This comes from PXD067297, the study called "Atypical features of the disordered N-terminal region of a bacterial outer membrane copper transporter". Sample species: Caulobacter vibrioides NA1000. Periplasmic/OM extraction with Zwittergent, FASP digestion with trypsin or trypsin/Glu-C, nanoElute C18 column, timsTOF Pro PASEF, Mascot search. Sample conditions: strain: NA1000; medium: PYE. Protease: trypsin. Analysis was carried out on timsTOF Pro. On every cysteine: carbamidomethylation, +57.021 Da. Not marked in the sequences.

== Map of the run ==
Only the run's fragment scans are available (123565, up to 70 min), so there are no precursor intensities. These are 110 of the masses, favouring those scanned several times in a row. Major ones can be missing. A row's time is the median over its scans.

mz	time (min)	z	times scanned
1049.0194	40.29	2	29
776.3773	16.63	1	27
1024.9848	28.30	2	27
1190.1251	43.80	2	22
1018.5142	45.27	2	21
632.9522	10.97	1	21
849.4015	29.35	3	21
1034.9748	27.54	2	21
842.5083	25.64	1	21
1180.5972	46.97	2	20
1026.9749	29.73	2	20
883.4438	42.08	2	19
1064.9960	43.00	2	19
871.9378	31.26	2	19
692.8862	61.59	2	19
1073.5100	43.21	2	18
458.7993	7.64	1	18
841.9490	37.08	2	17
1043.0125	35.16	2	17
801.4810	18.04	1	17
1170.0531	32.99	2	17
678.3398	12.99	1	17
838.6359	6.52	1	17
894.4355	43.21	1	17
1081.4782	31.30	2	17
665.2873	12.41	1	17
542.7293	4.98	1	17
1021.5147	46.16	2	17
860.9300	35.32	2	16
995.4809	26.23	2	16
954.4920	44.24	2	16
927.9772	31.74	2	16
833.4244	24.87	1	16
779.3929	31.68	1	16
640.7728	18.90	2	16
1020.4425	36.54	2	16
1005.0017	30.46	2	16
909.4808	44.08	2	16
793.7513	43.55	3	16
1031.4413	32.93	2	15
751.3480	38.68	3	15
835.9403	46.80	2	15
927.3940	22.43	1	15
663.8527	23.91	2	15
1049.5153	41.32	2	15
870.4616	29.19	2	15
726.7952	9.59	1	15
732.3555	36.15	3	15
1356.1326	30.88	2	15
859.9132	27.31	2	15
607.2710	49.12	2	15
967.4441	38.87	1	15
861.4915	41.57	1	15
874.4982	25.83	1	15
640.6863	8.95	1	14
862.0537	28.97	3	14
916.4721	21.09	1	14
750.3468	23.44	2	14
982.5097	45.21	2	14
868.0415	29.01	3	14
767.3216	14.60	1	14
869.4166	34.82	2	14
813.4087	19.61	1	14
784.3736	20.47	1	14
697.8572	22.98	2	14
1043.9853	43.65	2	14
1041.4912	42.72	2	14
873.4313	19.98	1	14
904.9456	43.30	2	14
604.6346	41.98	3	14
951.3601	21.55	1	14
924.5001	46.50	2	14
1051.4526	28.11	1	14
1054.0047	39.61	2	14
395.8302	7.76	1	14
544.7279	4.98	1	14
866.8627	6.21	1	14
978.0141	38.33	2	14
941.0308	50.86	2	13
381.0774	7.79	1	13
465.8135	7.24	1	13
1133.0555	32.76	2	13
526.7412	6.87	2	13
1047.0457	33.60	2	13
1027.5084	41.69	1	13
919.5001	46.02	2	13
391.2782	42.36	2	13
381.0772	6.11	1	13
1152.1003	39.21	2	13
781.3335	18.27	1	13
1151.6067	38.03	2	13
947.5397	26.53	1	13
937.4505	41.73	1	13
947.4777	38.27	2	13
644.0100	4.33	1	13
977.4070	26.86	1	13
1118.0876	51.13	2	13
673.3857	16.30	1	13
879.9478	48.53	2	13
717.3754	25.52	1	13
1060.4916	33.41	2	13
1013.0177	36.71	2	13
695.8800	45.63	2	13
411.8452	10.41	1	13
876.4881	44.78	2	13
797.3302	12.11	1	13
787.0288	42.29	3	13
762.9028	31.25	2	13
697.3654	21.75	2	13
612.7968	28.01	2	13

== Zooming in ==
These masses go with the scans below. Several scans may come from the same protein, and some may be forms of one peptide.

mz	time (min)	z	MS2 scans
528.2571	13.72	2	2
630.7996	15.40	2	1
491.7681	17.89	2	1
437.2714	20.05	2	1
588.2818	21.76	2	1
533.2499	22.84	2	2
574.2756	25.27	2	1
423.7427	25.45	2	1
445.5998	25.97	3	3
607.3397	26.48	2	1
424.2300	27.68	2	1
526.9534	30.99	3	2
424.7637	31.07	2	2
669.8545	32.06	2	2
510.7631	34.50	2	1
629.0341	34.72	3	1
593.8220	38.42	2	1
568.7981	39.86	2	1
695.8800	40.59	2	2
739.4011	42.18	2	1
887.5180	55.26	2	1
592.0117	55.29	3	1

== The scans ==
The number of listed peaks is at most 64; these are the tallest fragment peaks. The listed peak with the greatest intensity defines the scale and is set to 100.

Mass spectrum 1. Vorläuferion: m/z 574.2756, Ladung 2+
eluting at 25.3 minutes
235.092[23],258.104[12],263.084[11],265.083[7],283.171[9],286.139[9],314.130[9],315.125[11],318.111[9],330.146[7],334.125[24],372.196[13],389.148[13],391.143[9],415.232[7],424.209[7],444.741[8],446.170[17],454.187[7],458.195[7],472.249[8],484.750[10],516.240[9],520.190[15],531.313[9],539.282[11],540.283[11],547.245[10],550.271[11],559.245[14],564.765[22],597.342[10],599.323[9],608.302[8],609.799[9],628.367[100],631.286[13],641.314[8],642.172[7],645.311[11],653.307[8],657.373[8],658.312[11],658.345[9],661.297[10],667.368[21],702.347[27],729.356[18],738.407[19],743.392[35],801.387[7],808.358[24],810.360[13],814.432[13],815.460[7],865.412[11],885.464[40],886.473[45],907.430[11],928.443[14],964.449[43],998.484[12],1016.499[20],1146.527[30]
Peptide: MMAADPALKAE
ID confidence: almost certain, 99%
Protein: Peptidase, M14 family (CCNA_00313, A0A0H3C5L8)
Assignments: 531.313 y5; 628.367 y6; 743.392 y7; 372.196 y7++; 814.432 y8; 885.464 y9; 1016.499 y10; 263.084 b2; 334.125 b3; 520.190 b5; 998.484 y10-H2O; 235.092 a2; 389.148 internal MAAD; 886.473 y9 isotope

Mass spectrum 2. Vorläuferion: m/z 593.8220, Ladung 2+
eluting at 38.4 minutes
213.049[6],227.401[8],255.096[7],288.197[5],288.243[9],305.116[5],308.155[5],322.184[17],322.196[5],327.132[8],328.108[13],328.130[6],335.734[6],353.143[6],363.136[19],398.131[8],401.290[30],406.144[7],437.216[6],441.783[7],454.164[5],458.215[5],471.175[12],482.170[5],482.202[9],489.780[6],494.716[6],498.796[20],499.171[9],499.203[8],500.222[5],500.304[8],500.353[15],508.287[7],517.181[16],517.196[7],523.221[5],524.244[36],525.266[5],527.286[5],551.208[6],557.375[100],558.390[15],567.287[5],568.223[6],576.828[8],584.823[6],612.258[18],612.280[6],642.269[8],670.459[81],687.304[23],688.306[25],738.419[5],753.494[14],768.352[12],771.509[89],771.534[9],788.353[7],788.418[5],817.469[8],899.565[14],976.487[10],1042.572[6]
Peptide: GDDQTLGVLLR
ID confidence: almost certain, 99%
Protein: DUF2336 domain-containing protein (CCNA_02720, A0A0H3CBC6)
Assignments: 401.290 y3; 500.353 y4; 557.375 y5; 670.459 y6; 335.734 y6++; 771.509 y7; 899.565 y8; 517.196 b5; 687.304 b7; 753.494 y7-H2O; 498.796 y9-H2O++; 398.131 b4-H2O; 499.171 b5-H2O; 612.258 b6-H2O; 768.352 b8-H2O; 584.823 p-H2O++

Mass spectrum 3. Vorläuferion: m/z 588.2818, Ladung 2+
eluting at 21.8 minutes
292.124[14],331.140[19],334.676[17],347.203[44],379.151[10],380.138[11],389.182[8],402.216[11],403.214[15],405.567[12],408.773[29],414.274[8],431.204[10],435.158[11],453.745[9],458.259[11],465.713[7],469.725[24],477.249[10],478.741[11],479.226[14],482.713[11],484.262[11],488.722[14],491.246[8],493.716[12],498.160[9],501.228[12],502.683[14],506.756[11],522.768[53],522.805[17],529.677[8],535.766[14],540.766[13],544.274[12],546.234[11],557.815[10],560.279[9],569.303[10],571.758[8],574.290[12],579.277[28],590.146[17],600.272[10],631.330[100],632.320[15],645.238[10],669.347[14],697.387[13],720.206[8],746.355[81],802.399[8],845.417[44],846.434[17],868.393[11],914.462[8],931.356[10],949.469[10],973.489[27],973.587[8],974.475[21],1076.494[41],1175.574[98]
Peptide: MAQVDFHTAR
ID confidence: almost certain, 99%
Protein: DUF2336 domain-containing protein (CCNA_02720, A0A0H3CBC6)
Assignments: 347.203 y3; 484.262 y4; 631.330 y5; 746.355 y6; 845.417 y7; 973.489 y8; 522.768 y9++; 331.140 b3; 465.713 b8++; 501.228 b9++; 478.741 y8-NH3++; 579.277 p-H2O++

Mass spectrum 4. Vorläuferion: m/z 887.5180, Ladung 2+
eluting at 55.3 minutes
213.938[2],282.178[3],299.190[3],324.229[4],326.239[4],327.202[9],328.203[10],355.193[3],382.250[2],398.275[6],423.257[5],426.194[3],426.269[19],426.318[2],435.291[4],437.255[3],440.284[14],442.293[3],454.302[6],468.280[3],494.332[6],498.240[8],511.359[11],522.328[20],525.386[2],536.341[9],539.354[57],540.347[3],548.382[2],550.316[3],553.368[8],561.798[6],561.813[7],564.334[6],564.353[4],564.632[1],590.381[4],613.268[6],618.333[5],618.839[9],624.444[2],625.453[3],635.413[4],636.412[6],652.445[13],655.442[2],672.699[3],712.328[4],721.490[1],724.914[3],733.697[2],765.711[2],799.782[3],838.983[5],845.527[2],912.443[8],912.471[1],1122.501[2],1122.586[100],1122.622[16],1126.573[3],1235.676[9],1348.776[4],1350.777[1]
Peptide: VNLVLIPILSVDGHER
ID confidence: almost certain, 99%
Protein: Peptidase, M14 family (CCNA_00313, A0A0H3C5L8)
Assignments: 498.240 y4; 613.268 y5; 712.328 y6; 912.443 y8; 1122.586 y10; 561.798 y10++; 1235.676 y11; 618.333 y11++; 1348.776 y12; 327.202 b3; 426.269 b4; 539.354 b5; 652.445 b6; 522.328 b5-NH3; 635.413 b6-NH3; 398.275 a4; 511.359 a5; 624.444 a6; 324.229 internal LIP; 440.284 internal NLVL

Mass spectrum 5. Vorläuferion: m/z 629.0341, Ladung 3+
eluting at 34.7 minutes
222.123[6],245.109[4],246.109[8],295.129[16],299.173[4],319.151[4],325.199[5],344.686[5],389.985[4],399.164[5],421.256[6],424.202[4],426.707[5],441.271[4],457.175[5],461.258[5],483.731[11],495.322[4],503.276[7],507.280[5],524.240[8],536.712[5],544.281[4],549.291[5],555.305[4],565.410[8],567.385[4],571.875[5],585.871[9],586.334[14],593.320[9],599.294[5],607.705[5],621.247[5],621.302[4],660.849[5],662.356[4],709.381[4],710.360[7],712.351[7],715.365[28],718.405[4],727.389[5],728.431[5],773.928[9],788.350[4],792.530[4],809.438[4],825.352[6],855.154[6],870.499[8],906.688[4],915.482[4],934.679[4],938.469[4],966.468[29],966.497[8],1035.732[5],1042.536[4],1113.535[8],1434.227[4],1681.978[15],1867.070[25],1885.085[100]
Peptide: KPLLLVQAGIHPGEIDGK
ID confidence: highly likely, 90%
Protein: Peptidase, M14 family (CCNA_00313, A0A0H3C5L8)
Assignments: 715.365 y7; 426.707 y8++; 660.849 y13++; 773.928 y15++; 586.334 y17+++; 565.410 b5; 792.530 b7; 585.871 b11++; 1681.978 b16; 870.499 y17-NH3++; 1885.085 p

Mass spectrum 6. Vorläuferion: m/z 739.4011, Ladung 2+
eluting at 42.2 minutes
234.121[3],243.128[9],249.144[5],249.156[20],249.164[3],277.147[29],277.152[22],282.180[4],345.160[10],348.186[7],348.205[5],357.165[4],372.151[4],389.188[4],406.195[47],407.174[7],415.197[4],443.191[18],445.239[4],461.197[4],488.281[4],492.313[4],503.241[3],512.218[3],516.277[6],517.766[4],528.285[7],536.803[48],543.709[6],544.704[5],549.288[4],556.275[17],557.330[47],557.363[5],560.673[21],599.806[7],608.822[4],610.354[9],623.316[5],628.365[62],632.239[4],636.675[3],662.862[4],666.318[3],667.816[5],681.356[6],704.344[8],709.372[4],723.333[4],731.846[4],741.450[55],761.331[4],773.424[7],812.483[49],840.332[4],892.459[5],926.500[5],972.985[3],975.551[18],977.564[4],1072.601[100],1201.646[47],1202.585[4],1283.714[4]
Peptide: YIEPYAIAPLAEK
ID confidence: almost certain, 99%
Protein: Peptidase, M14 family (CCNA_00313, A0A0H3C5L8)
Assignments: 557.330 y5; 628.365 y6; 741.450 y7; 812.483 y8; 975.551 y9; 488.281 y9++; 1072.601 y10; 536.803 y10++; 1201.646 y11; 277.152 b2; 406.195 b3; 503.241 b4; 666.318 b5; 610.354 y6-H2O; 528.285 y10-NH3++; 249.156 a2; 282.180 internal IAP; 516.277 internal PYAIA

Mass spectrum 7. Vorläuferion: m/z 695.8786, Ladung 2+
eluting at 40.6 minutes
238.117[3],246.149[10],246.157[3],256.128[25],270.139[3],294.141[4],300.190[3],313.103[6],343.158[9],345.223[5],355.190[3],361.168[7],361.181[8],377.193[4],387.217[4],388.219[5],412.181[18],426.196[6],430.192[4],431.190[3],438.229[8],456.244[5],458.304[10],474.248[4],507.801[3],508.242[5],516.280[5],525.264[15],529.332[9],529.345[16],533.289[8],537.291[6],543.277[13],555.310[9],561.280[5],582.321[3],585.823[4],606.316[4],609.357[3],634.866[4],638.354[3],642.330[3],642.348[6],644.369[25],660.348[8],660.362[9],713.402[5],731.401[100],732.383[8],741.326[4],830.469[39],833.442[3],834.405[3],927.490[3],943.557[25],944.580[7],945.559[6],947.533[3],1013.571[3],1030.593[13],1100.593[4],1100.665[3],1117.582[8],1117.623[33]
Peptide: SSVSSLVSDAIVAR
ID confidence: almost certain, 99%
Protein: DUF2336 domain-containing protein (CCNA_02720, A0A0H3CBC6)
Assignments: 246.157 y2; 345.223 y3; 458.304 y4; 529.345 y5; 644.369 y6; 731.401 y7; 830.469 y8; 943.557 y9; 1030.593 y10; 1117.623 y11; 361.168 b4; 561.280 b6; 660.362 b7; 713.402 y7-H2O; 1013.571 y10-NH3; 1100.593 y11-NH3; 256.128 b3-H2O; 343.158 b4-H2O; 430.192 b5-H2O; 543.277 b6-H2O; 642.348 b7-H2O; 246.149 a3; 533.289 a6; 300.190 internal SLV

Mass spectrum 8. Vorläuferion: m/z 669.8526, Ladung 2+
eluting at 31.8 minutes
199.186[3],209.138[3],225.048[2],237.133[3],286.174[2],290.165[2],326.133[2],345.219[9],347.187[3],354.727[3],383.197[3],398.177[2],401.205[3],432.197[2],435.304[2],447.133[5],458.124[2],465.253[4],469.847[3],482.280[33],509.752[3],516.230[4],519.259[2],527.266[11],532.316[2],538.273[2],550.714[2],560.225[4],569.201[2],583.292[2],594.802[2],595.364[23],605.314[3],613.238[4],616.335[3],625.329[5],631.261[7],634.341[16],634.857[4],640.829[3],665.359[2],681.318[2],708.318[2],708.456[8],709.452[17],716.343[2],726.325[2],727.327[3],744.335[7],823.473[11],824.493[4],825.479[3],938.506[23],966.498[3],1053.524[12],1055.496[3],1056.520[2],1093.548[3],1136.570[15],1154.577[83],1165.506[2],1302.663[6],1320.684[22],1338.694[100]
Peptide: ALTDDDLLHVAR
ID confidence: almost certain, 99%
Protein: DUF2336 domain-containing protein (CCNA_02720, A0A0H3CBC6)
Assignments: 345.219 y3; 482.280 y4; 595.364 y5; 708.456 y6; 354.727 y6++; 823.473 y7; 938.506 y8; 1053.524 y9; 527.266 y9++; 1154.577 y10; 634.341 y11++; 286.174 b3; 401.205 b4; 516.230 b5; 631.261 b6; 744.335 b7; 1093.548 b10; 465.253 y4-NH3; 1136.570 y10-H2O; 625.329 y11-H2O++; 383.197 b4-H2O; 613.238 b6-H2O; 726.325 b7-H2O; 538.273 b10-H2O++; 716.343 a7; 1338.694 p; 209.138 internal HV-CO; 237.133 internal HV; 447.133 internal TDDD

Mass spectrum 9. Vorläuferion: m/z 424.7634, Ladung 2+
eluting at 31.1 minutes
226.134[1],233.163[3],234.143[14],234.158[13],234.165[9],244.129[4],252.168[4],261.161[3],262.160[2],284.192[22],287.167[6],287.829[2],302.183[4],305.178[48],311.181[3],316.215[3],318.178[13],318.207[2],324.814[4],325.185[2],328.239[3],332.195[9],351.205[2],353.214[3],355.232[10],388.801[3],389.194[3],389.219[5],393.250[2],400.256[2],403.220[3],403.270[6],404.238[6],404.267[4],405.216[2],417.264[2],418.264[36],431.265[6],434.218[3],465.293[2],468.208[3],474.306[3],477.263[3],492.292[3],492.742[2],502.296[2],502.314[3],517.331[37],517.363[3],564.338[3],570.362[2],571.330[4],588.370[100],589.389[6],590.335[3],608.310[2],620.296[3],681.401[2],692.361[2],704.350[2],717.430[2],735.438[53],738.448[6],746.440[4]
Peptide: IFAVIASK
ID confidence: almost certain, 99%
Protein: Peptidase, M14 family (CCNA_00313, A0A0H3C5L8)
Assignments: 234.143 y2; 305.178 y3; 418.264 y4; 517.331 y5; 588.370 y6; 735.438 y7; 261.161 b2; 332.195 b3; 431.265 b4; 287.167 y3-H2O; 400.256 y4-H2O; 570.362 y6-H2O; 717.430 y7-H2O; 233.163 a2; 403.270 a4; 318.178 internal FAV; 355.232 internal AVIA

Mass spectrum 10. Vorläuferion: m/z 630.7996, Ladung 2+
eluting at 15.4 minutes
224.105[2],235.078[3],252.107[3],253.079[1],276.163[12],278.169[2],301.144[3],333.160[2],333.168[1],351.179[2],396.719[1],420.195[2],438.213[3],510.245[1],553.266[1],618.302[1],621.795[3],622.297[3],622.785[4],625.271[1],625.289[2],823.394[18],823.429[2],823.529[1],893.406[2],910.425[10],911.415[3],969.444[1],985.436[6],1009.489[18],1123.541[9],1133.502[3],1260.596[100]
Peptide: HNVSPTYADTR
ID confidence: almost certain, 99%
Protein: Peptidase, M14 family (CCNA_00313, A0A0H3C5L8)
Assignments: 276.163 y2; 625.289 y5; 823.394 y7; 910.425 y8; 1009.489 y9; 1123.541 y10; 252.107 b2; 351.179 b3; 438.213 b4; 985.436 b9; 893.406 y8-NH3; 553.266 y10-H2O++; 235.078 b2-NH3; 333.168 b3-H2O; 420.195 b4-H2O; 618.302 b6-H2O; 621.795 p-H2O++; 622.297 p-NH3++; 1260.596 p

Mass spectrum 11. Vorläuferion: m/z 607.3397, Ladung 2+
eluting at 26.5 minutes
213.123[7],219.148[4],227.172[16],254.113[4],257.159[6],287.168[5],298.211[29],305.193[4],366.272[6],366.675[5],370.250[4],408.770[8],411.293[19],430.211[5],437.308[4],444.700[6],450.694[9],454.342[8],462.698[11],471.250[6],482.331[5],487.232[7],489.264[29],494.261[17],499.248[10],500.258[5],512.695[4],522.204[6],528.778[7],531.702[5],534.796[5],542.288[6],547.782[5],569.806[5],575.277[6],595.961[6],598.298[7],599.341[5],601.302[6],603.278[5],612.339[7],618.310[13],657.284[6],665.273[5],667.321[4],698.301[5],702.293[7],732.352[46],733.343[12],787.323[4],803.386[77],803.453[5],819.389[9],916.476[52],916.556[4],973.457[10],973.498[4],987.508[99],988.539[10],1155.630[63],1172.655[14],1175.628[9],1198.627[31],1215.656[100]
Peptide: LIALANEPSSAK
ID confidence: almost certain, 99%
Protein: DUF2336 domain-containing protein (CCNA_02720, A0A0H3CBC6)
Assignments: 489.264 y5; 618.310 y6; 732.352 y7; 366.675 y7++; 803.386 y8; 916.476 y9; 987.508 y10; 494.261 y10++; 227.172 b2; 298.211 b3; 411.293 b4; 482.331 b5; 287.168 y3-H2O; 471.250 y5-H2O; 542.288 y11-NH3++

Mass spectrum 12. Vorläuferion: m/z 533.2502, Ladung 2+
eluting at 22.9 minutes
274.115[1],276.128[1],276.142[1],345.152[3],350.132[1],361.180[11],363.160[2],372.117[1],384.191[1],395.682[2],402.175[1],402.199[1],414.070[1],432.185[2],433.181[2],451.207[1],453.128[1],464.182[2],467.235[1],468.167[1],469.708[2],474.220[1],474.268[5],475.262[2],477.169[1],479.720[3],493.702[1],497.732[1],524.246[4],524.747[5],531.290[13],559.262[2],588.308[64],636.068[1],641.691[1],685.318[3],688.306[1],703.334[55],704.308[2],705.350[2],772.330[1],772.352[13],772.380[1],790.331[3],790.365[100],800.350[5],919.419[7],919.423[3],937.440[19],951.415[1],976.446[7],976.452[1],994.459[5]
Peptide: AGFSDGGLGER
ID confidence: almost certain, 99%
Protein: Peptidase, M14 family (CCNA_00313, A0A0H3C5L8)
Assignments: 361.180 y3; 474.268 y4; 531.290 y5; 588.308 y6; 703.334 y7; 790.365 y8; 395.682 y8++; 937.440 y9; 994.459 y10; 497.732 y10++; 363.160 b4; 685.318 y7-H2O; 772.352 y8-H2O; 919.423 y9-H2O; 976.446 y10-H2O; 345.152 b4-H2O; 524.246 p-H2O++; 524.747 p-NH3++; 350.132 internal FSD

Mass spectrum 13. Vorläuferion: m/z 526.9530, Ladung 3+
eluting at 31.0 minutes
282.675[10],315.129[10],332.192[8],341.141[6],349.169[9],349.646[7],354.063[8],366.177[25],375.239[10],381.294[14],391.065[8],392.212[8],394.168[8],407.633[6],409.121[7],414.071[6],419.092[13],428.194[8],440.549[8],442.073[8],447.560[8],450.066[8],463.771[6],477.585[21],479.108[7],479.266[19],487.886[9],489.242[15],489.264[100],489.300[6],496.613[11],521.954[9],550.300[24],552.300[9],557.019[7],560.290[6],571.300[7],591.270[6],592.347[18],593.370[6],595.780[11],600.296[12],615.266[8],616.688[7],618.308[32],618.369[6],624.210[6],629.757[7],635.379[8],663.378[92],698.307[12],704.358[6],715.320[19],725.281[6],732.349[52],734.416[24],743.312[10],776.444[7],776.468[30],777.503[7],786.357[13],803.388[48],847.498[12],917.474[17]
Compared with scan 11, this peptide measures about 365.17 Da heavier. The peaks in common include that scan's y5, y6, y7 and y8. Moved by the same mass: scan 11's b2 to 592.347 (b5 here), b3 to 663.378 (b6 here), b4 to 776.468 (b7 here), b5 to 847.498 (b8 here).
Peptide: IHDLIALANEPSSAK
ID confidence: almost certain, 99%
Protein: DUF2336 domain-containing protein (CCNA_02720, A0A0H3CBC6)
Assignments: 392.212 y4; 489.264 y5; 618.308 y6; 732.349 y7; 803.388 y8; 366.177 b3; 479.266 b4; 592.347 b5; 663.378 b6; 332.192 b6++; 776.468 b7; 847.498 b8; 600.296 y6-H2O; 715.320 y7-NH3; 786.357 y8-NH3; 315.129 internal ANE

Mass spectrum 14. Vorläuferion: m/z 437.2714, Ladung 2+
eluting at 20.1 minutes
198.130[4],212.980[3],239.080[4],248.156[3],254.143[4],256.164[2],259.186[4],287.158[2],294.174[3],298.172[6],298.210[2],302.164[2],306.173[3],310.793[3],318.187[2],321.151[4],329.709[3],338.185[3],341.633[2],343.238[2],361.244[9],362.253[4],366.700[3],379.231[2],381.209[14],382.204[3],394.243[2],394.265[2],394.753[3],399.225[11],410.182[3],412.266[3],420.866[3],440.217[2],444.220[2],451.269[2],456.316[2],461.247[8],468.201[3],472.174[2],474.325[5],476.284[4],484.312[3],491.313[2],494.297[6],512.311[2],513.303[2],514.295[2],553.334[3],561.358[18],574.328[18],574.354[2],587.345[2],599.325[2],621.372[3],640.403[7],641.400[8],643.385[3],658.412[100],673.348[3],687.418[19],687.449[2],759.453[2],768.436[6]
Peptide: SKPSLTLK
ID confidence: highly likely, 95%
Protein: Peptidase, M14 family (CCNA_00313, A0A0H3C5L8)
Assignments: 361.244 y3; 474.325 y4; 561.358 y5; 658.412 y6; 329.709 y6++; 513.303 b5; 456.316 y4-H2O; 640.403 y6-H2O; 382.204 b4-H2O; 399.225 internal PSLT

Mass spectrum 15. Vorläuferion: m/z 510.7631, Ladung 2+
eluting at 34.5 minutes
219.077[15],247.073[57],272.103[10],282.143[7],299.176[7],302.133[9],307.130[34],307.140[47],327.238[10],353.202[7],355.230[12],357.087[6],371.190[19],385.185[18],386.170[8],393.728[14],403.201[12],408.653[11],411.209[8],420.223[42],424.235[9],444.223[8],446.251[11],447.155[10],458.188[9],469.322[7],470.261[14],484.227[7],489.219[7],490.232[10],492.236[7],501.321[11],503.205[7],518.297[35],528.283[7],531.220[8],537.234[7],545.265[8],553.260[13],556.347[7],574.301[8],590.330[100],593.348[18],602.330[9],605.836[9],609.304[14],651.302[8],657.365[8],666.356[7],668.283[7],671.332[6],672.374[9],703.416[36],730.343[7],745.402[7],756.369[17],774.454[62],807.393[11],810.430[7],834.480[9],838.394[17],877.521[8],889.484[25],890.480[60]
Peptide: MDALAVICK
ID confidence: almost certain, 99%
Protein: DUF2336 domain-containing protein (CCNA_02720, A0A0H3CBC6)
Assignments: 307.140 y2; 420.223 y3; 590.330 y5; 703.416 y6; 774.454 y7; 889.484 y8; 247.073 b2; 403.201 y3-NH3; 484.227 b5-H2O; 219.077 a2; 355.230 internal ALAV; 371.190 internal DALA; 444.223 internal AVIC

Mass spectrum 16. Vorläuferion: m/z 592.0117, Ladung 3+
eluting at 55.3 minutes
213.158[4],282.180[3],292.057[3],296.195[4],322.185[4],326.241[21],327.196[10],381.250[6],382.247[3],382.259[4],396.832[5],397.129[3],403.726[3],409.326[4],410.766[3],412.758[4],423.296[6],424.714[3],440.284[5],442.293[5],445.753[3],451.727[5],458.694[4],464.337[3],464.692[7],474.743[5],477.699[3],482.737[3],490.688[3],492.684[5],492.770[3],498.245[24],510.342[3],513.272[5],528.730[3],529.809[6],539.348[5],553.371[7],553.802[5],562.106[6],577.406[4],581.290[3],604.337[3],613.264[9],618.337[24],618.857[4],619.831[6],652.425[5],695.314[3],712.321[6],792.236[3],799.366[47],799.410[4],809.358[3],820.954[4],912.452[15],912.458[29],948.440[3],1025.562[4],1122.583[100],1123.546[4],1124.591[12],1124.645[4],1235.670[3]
Same neutral mass as scan 4, in a different charge state and at about the same time. Recurring here: scan 4's b5, y4, y5, y8, y10, y11 and y11++.
Peptide: VNLVLIPILSVDGHER
ID confidence: highly likely, 90%
Protein: Peptidase, M14 family (CCNA_00313, A0A0H3C5L8)
Assignments: 498.245 y4; 613.264 y5; 799.366 y7; 912.452 y8; 513.272 y9++; 1122.583 y10; 1235.670 y11; 618.337 y11++; 539.348 b5; 695.314 y6-NH3; 213.158 internal LV; 326.241 internal LVL; 423.296 internal VLIP; 440.284 internal NLVL

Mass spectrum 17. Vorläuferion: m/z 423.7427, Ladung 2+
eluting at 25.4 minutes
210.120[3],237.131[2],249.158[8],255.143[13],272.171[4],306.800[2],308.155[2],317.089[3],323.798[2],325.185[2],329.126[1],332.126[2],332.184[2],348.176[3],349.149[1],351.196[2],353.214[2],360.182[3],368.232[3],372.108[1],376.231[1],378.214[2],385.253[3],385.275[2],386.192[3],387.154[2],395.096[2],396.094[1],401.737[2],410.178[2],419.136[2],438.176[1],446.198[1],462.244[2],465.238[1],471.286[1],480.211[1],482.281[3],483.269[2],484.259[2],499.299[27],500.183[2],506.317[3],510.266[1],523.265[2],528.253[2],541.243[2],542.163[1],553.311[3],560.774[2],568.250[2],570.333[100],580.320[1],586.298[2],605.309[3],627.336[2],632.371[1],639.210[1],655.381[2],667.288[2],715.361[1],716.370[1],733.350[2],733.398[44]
Peptide: LYANLPR
ID confidence: almost certain, 99%
Protein: DUF2336 domain-containing protein (CCNA_02720, A0A0H3CBC6)
Assignments: 272.171 y2; 385.253 y3; 499.299 y4; 570.333 y5; 733.398 y6; 255.143 y2-NH3; 368.232 y3-NH3; 553.311 y5-NH3; 716.370 y6-NH3; 249.158 a2; 325.185 internal NLP; 349.149 internal YAN

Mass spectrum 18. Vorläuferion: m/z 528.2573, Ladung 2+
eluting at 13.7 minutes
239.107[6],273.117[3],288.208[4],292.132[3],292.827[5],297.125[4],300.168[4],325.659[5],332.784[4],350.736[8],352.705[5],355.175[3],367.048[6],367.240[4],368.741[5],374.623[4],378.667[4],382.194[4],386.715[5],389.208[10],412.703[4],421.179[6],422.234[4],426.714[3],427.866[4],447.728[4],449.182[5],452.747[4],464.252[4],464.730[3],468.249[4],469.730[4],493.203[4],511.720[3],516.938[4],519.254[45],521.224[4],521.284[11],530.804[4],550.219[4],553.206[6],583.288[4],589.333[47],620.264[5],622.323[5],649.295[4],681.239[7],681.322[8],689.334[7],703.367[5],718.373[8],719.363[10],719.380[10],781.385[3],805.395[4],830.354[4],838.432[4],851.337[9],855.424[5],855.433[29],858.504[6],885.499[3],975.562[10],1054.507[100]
Peptide: EAHETVVDR
ID confidence: almost certain, 98%
Protein: DUF2336 domain-containing protein (CCNA_02720, A0A0H3CBC6)
Assignments: 389.208 y3; 589.333 y5; 718.373 y6; 855.433 y7; 273.117 y2-NH3; 449.182 b4-H2O; 550.219 b5-H2O; 649.295 b6-H2O; 519.254 p-H2O++

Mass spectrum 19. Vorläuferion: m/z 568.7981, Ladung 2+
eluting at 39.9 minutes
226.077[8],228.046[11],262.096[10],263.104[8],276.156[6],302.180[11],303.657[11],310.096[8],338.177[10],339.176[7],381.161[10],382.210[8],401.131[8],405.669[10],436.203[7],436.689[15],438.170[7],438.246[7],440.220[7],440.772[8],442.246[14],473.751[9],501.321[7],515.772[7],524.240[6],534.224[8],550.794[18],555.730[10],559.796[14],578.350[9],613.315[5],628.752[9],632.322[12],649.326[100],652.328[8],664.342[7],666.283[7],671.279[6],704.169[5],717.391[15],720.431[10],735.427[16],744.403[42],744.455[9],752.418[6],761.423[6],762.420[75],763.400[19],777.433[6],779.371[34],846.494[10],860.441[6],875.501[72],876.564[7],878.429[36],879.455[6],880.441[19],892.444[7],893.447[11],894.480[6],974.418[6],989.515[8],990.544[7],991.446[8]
Peptide: none found

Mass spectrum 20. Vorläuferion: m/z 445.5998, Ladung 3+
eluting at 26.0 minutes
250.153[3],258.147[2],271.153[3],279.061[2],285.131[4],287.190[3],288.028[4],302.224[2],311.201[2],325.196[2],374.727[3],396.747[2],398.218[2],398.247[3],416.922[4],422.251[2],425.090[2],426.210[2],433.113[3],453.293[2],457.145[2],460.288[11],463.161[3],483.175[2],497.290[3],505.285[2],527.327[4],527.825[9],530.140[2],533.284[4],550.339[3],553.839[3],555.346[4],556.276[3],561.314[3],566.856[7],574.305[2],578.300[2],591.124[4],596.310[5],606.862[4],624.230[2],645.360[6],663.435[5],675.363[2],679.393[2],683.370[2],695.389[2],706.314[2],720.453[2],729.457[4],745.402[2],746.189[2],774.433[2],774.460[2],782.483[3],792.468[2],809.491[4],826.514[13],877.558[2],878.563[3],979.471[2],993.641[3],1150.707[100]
Peptide: SPPARPGVITLAR
ID confidence: highly likely, 95%
Protein: Phosphoglycerate mutase (CCNA_02152, A0A0H3C9Z2)
Assignments: 460.288 y4; 287.190 y5++; 729.457 y7; 826.514 y8; 527.327 y10++; 1150.707 y11; 809.491 y8-NH3; 566.856 y11-H2O++; 745.402 b8-NH3; 325.196 internal PAR; 422.251 internal PPAR

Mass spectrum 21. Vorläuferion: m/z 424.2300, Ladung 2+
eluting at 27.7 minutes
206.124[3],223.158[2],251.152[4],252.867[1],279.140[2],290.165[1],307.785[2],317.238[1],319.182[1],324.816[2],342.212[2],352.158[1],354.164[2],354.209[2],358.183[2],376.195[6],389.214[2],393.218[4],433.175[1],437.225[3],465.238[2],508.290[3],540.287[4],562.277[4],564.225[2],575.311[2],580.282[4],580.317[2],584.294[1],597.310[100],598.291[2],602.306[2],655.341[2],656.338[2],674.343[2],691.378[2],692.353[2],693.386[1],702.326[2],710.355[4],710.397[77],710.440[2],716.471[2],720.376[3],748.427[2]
Peptide: HLGFFAR
ID confidence: almost certain, 99%
Protein: Phosphoglycerate mutase (CCNA_02152, A0A0H3C9Z2)
Assignments: 393.218 y3; 540.287 y4; 597.310 y5; 710.397 y6; 251.152 b2; 602.306 b5; 376.195 y3-NH3; 580.282 y5-NH3; 290.165 b3-H2O; 437.225 b4-H2O; 584.294 b5-H2O; 655.341 b6-H2O; 223.158 a2

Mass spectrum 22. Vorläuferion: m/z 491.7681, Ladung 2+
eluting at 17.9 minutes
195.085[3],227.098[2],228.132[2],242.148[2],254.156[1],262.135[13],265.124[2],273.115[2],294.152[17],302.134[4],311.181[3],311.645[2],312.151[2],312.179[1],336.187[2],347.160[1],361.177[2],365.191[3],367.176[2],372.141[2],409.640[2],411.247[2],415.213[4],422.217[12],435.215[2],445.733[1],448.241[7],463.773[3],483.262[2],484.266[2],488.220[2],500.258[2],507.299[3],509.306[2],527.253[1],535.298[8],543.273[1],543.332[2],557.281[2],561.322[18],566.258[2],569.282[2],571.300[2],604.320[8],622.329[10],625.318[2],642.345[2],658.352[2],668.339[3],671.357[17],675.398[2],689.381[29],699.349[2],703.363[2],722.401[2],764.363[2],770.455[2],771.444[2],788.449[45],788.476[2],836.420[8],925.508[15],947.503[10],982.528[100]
Peptide: GHVQISVDK
ID confidence: almost certain, 99%
Protein: Peptidase, M14 family (CCNA_00313, A0A0H3C5L8)
Assignments: 262.135 y2; 448.241 y4; 561.322 y5; 689.381 y6; 788.449 y7; 925.508 y8; 195.085 b2; 294.152 b3; 422.217 b4; 535.298 b5; 622.329 b6; 836.420 b8; 336.187 y6-H2O++; 770.455 y7-H2O; 604.320 b6-H2O; 507.299 a5; 483.262 p-NH3++; 982.528 p; 228.132 internal VQ; 242.148 internal QI; 302.134 internal SVD; 365.191 internal HVQ

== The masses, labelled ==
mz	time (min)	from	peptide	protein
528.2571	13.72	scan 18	EAHETVVDR	DUF2336 domain-containing protein (A0A0H3CBC6)
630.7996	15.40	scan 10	HNVSPTYADTR	Peptidase, M14 family (A0A0H3C5L8)
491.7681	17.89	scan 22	GHVQISVDK	Peptidase, M14 family (A0A0H3C5L8)
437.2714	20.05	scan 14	SKPSLTLK	Peptidase, M14 family (A0A0H3C5L8)
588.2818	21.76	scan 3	MAQVDFHTAR	DUF2336 domain-containing protein (A0A0H3CBC6)
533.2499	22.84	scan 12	AGFSDGGLGER	Peptidase, M14 family (A0A0H3C5L8)
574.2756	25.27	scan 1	MMAADPALKAE	Peptidase, M14 family (A0A0H3C5L8)
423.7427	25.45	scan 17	LYANLPR	DUF2336 domain-containing protein (A0A0H3CBC6)
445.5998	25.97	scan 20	SPPARPGVITLAR	Phosphoglycerate mutase (A0A0H3C9Z2)
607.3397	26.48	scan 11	LIALANEPSSAK	DUF2336 domain-containing protein (A0A0H3CBC6)
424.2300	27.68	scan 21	HLGFFAR	Phosphoglycerate mutase (A0A0H3C9Z2)
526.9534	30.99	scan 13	IHDLIALANEPSSAK	DUF2336 domain-containing protein (A0A0H3CBC6)
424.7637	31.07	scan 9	IFAVIASK	Peptidase, M14 family (A0A0H3C5L8)
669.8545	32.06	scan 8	ALTDDDLLHVAR	DUF2336 domain-containing protein (A0A0H3CBC6)
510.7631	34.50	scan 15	MDALAVICK	DUF2336 domain-containing protein (A0A0H3CBC6)
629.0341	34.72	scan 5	KPLLLVQAGIHPGEIDGK	Peptidase, M14 family (A0A0H3C5L8)
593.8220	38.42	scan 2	GDDQTLGVLLR	DUF2336 domain-containing protein (A0A0H3CBC6)
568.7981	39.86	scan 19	unlabelled	-
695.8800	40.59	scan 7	SSVSSLVSDAIVAR	DUF2336 domain-containing protein (A0A0H3CBC6)
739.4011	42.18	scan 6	YIEPYAIAPLAEK	Peptidase, M14 family (A0A0H3C5L8)
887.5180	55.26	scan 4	VNLVLIPILSVDGHER	Peptidase, M14 family (A0A0H3C5L8)
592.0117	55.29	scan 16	VNLVLIPILSVDGHER	Peptidase, M14 family (A0A0H3C5L8)

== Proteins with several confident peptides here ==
- Scans 1, 4, 5, 6, 9, 10, 12, 14, 16 and 22: 9 peptides of Peptidase, M14 family (CCNA_00313, A0A0H3C5L8). These scans cover residues 65-75, 102-109, 118-135, 157-172, 294-304, 420-427, 480-488 and 542-565 of its 609 residues.
- Scans 2, 3, 7, 8, 11, 13, 15, 17 and 18: 9 peptides of DUF2336 domain-containing protein (CCNA_02720, A0A0H3CBC6). These scans cover residues 5-19, 99-110, 124-148, 157-165, 276-285, 293-301 and 334-340 of its 362 residues.
- Scans 20 and 21: 2 peptides of Phosphoglycerate mutase (CCNA_02152, A0A0H3C9Z2). These scans cover residues 26-38 and 134-140 of its 219 residues.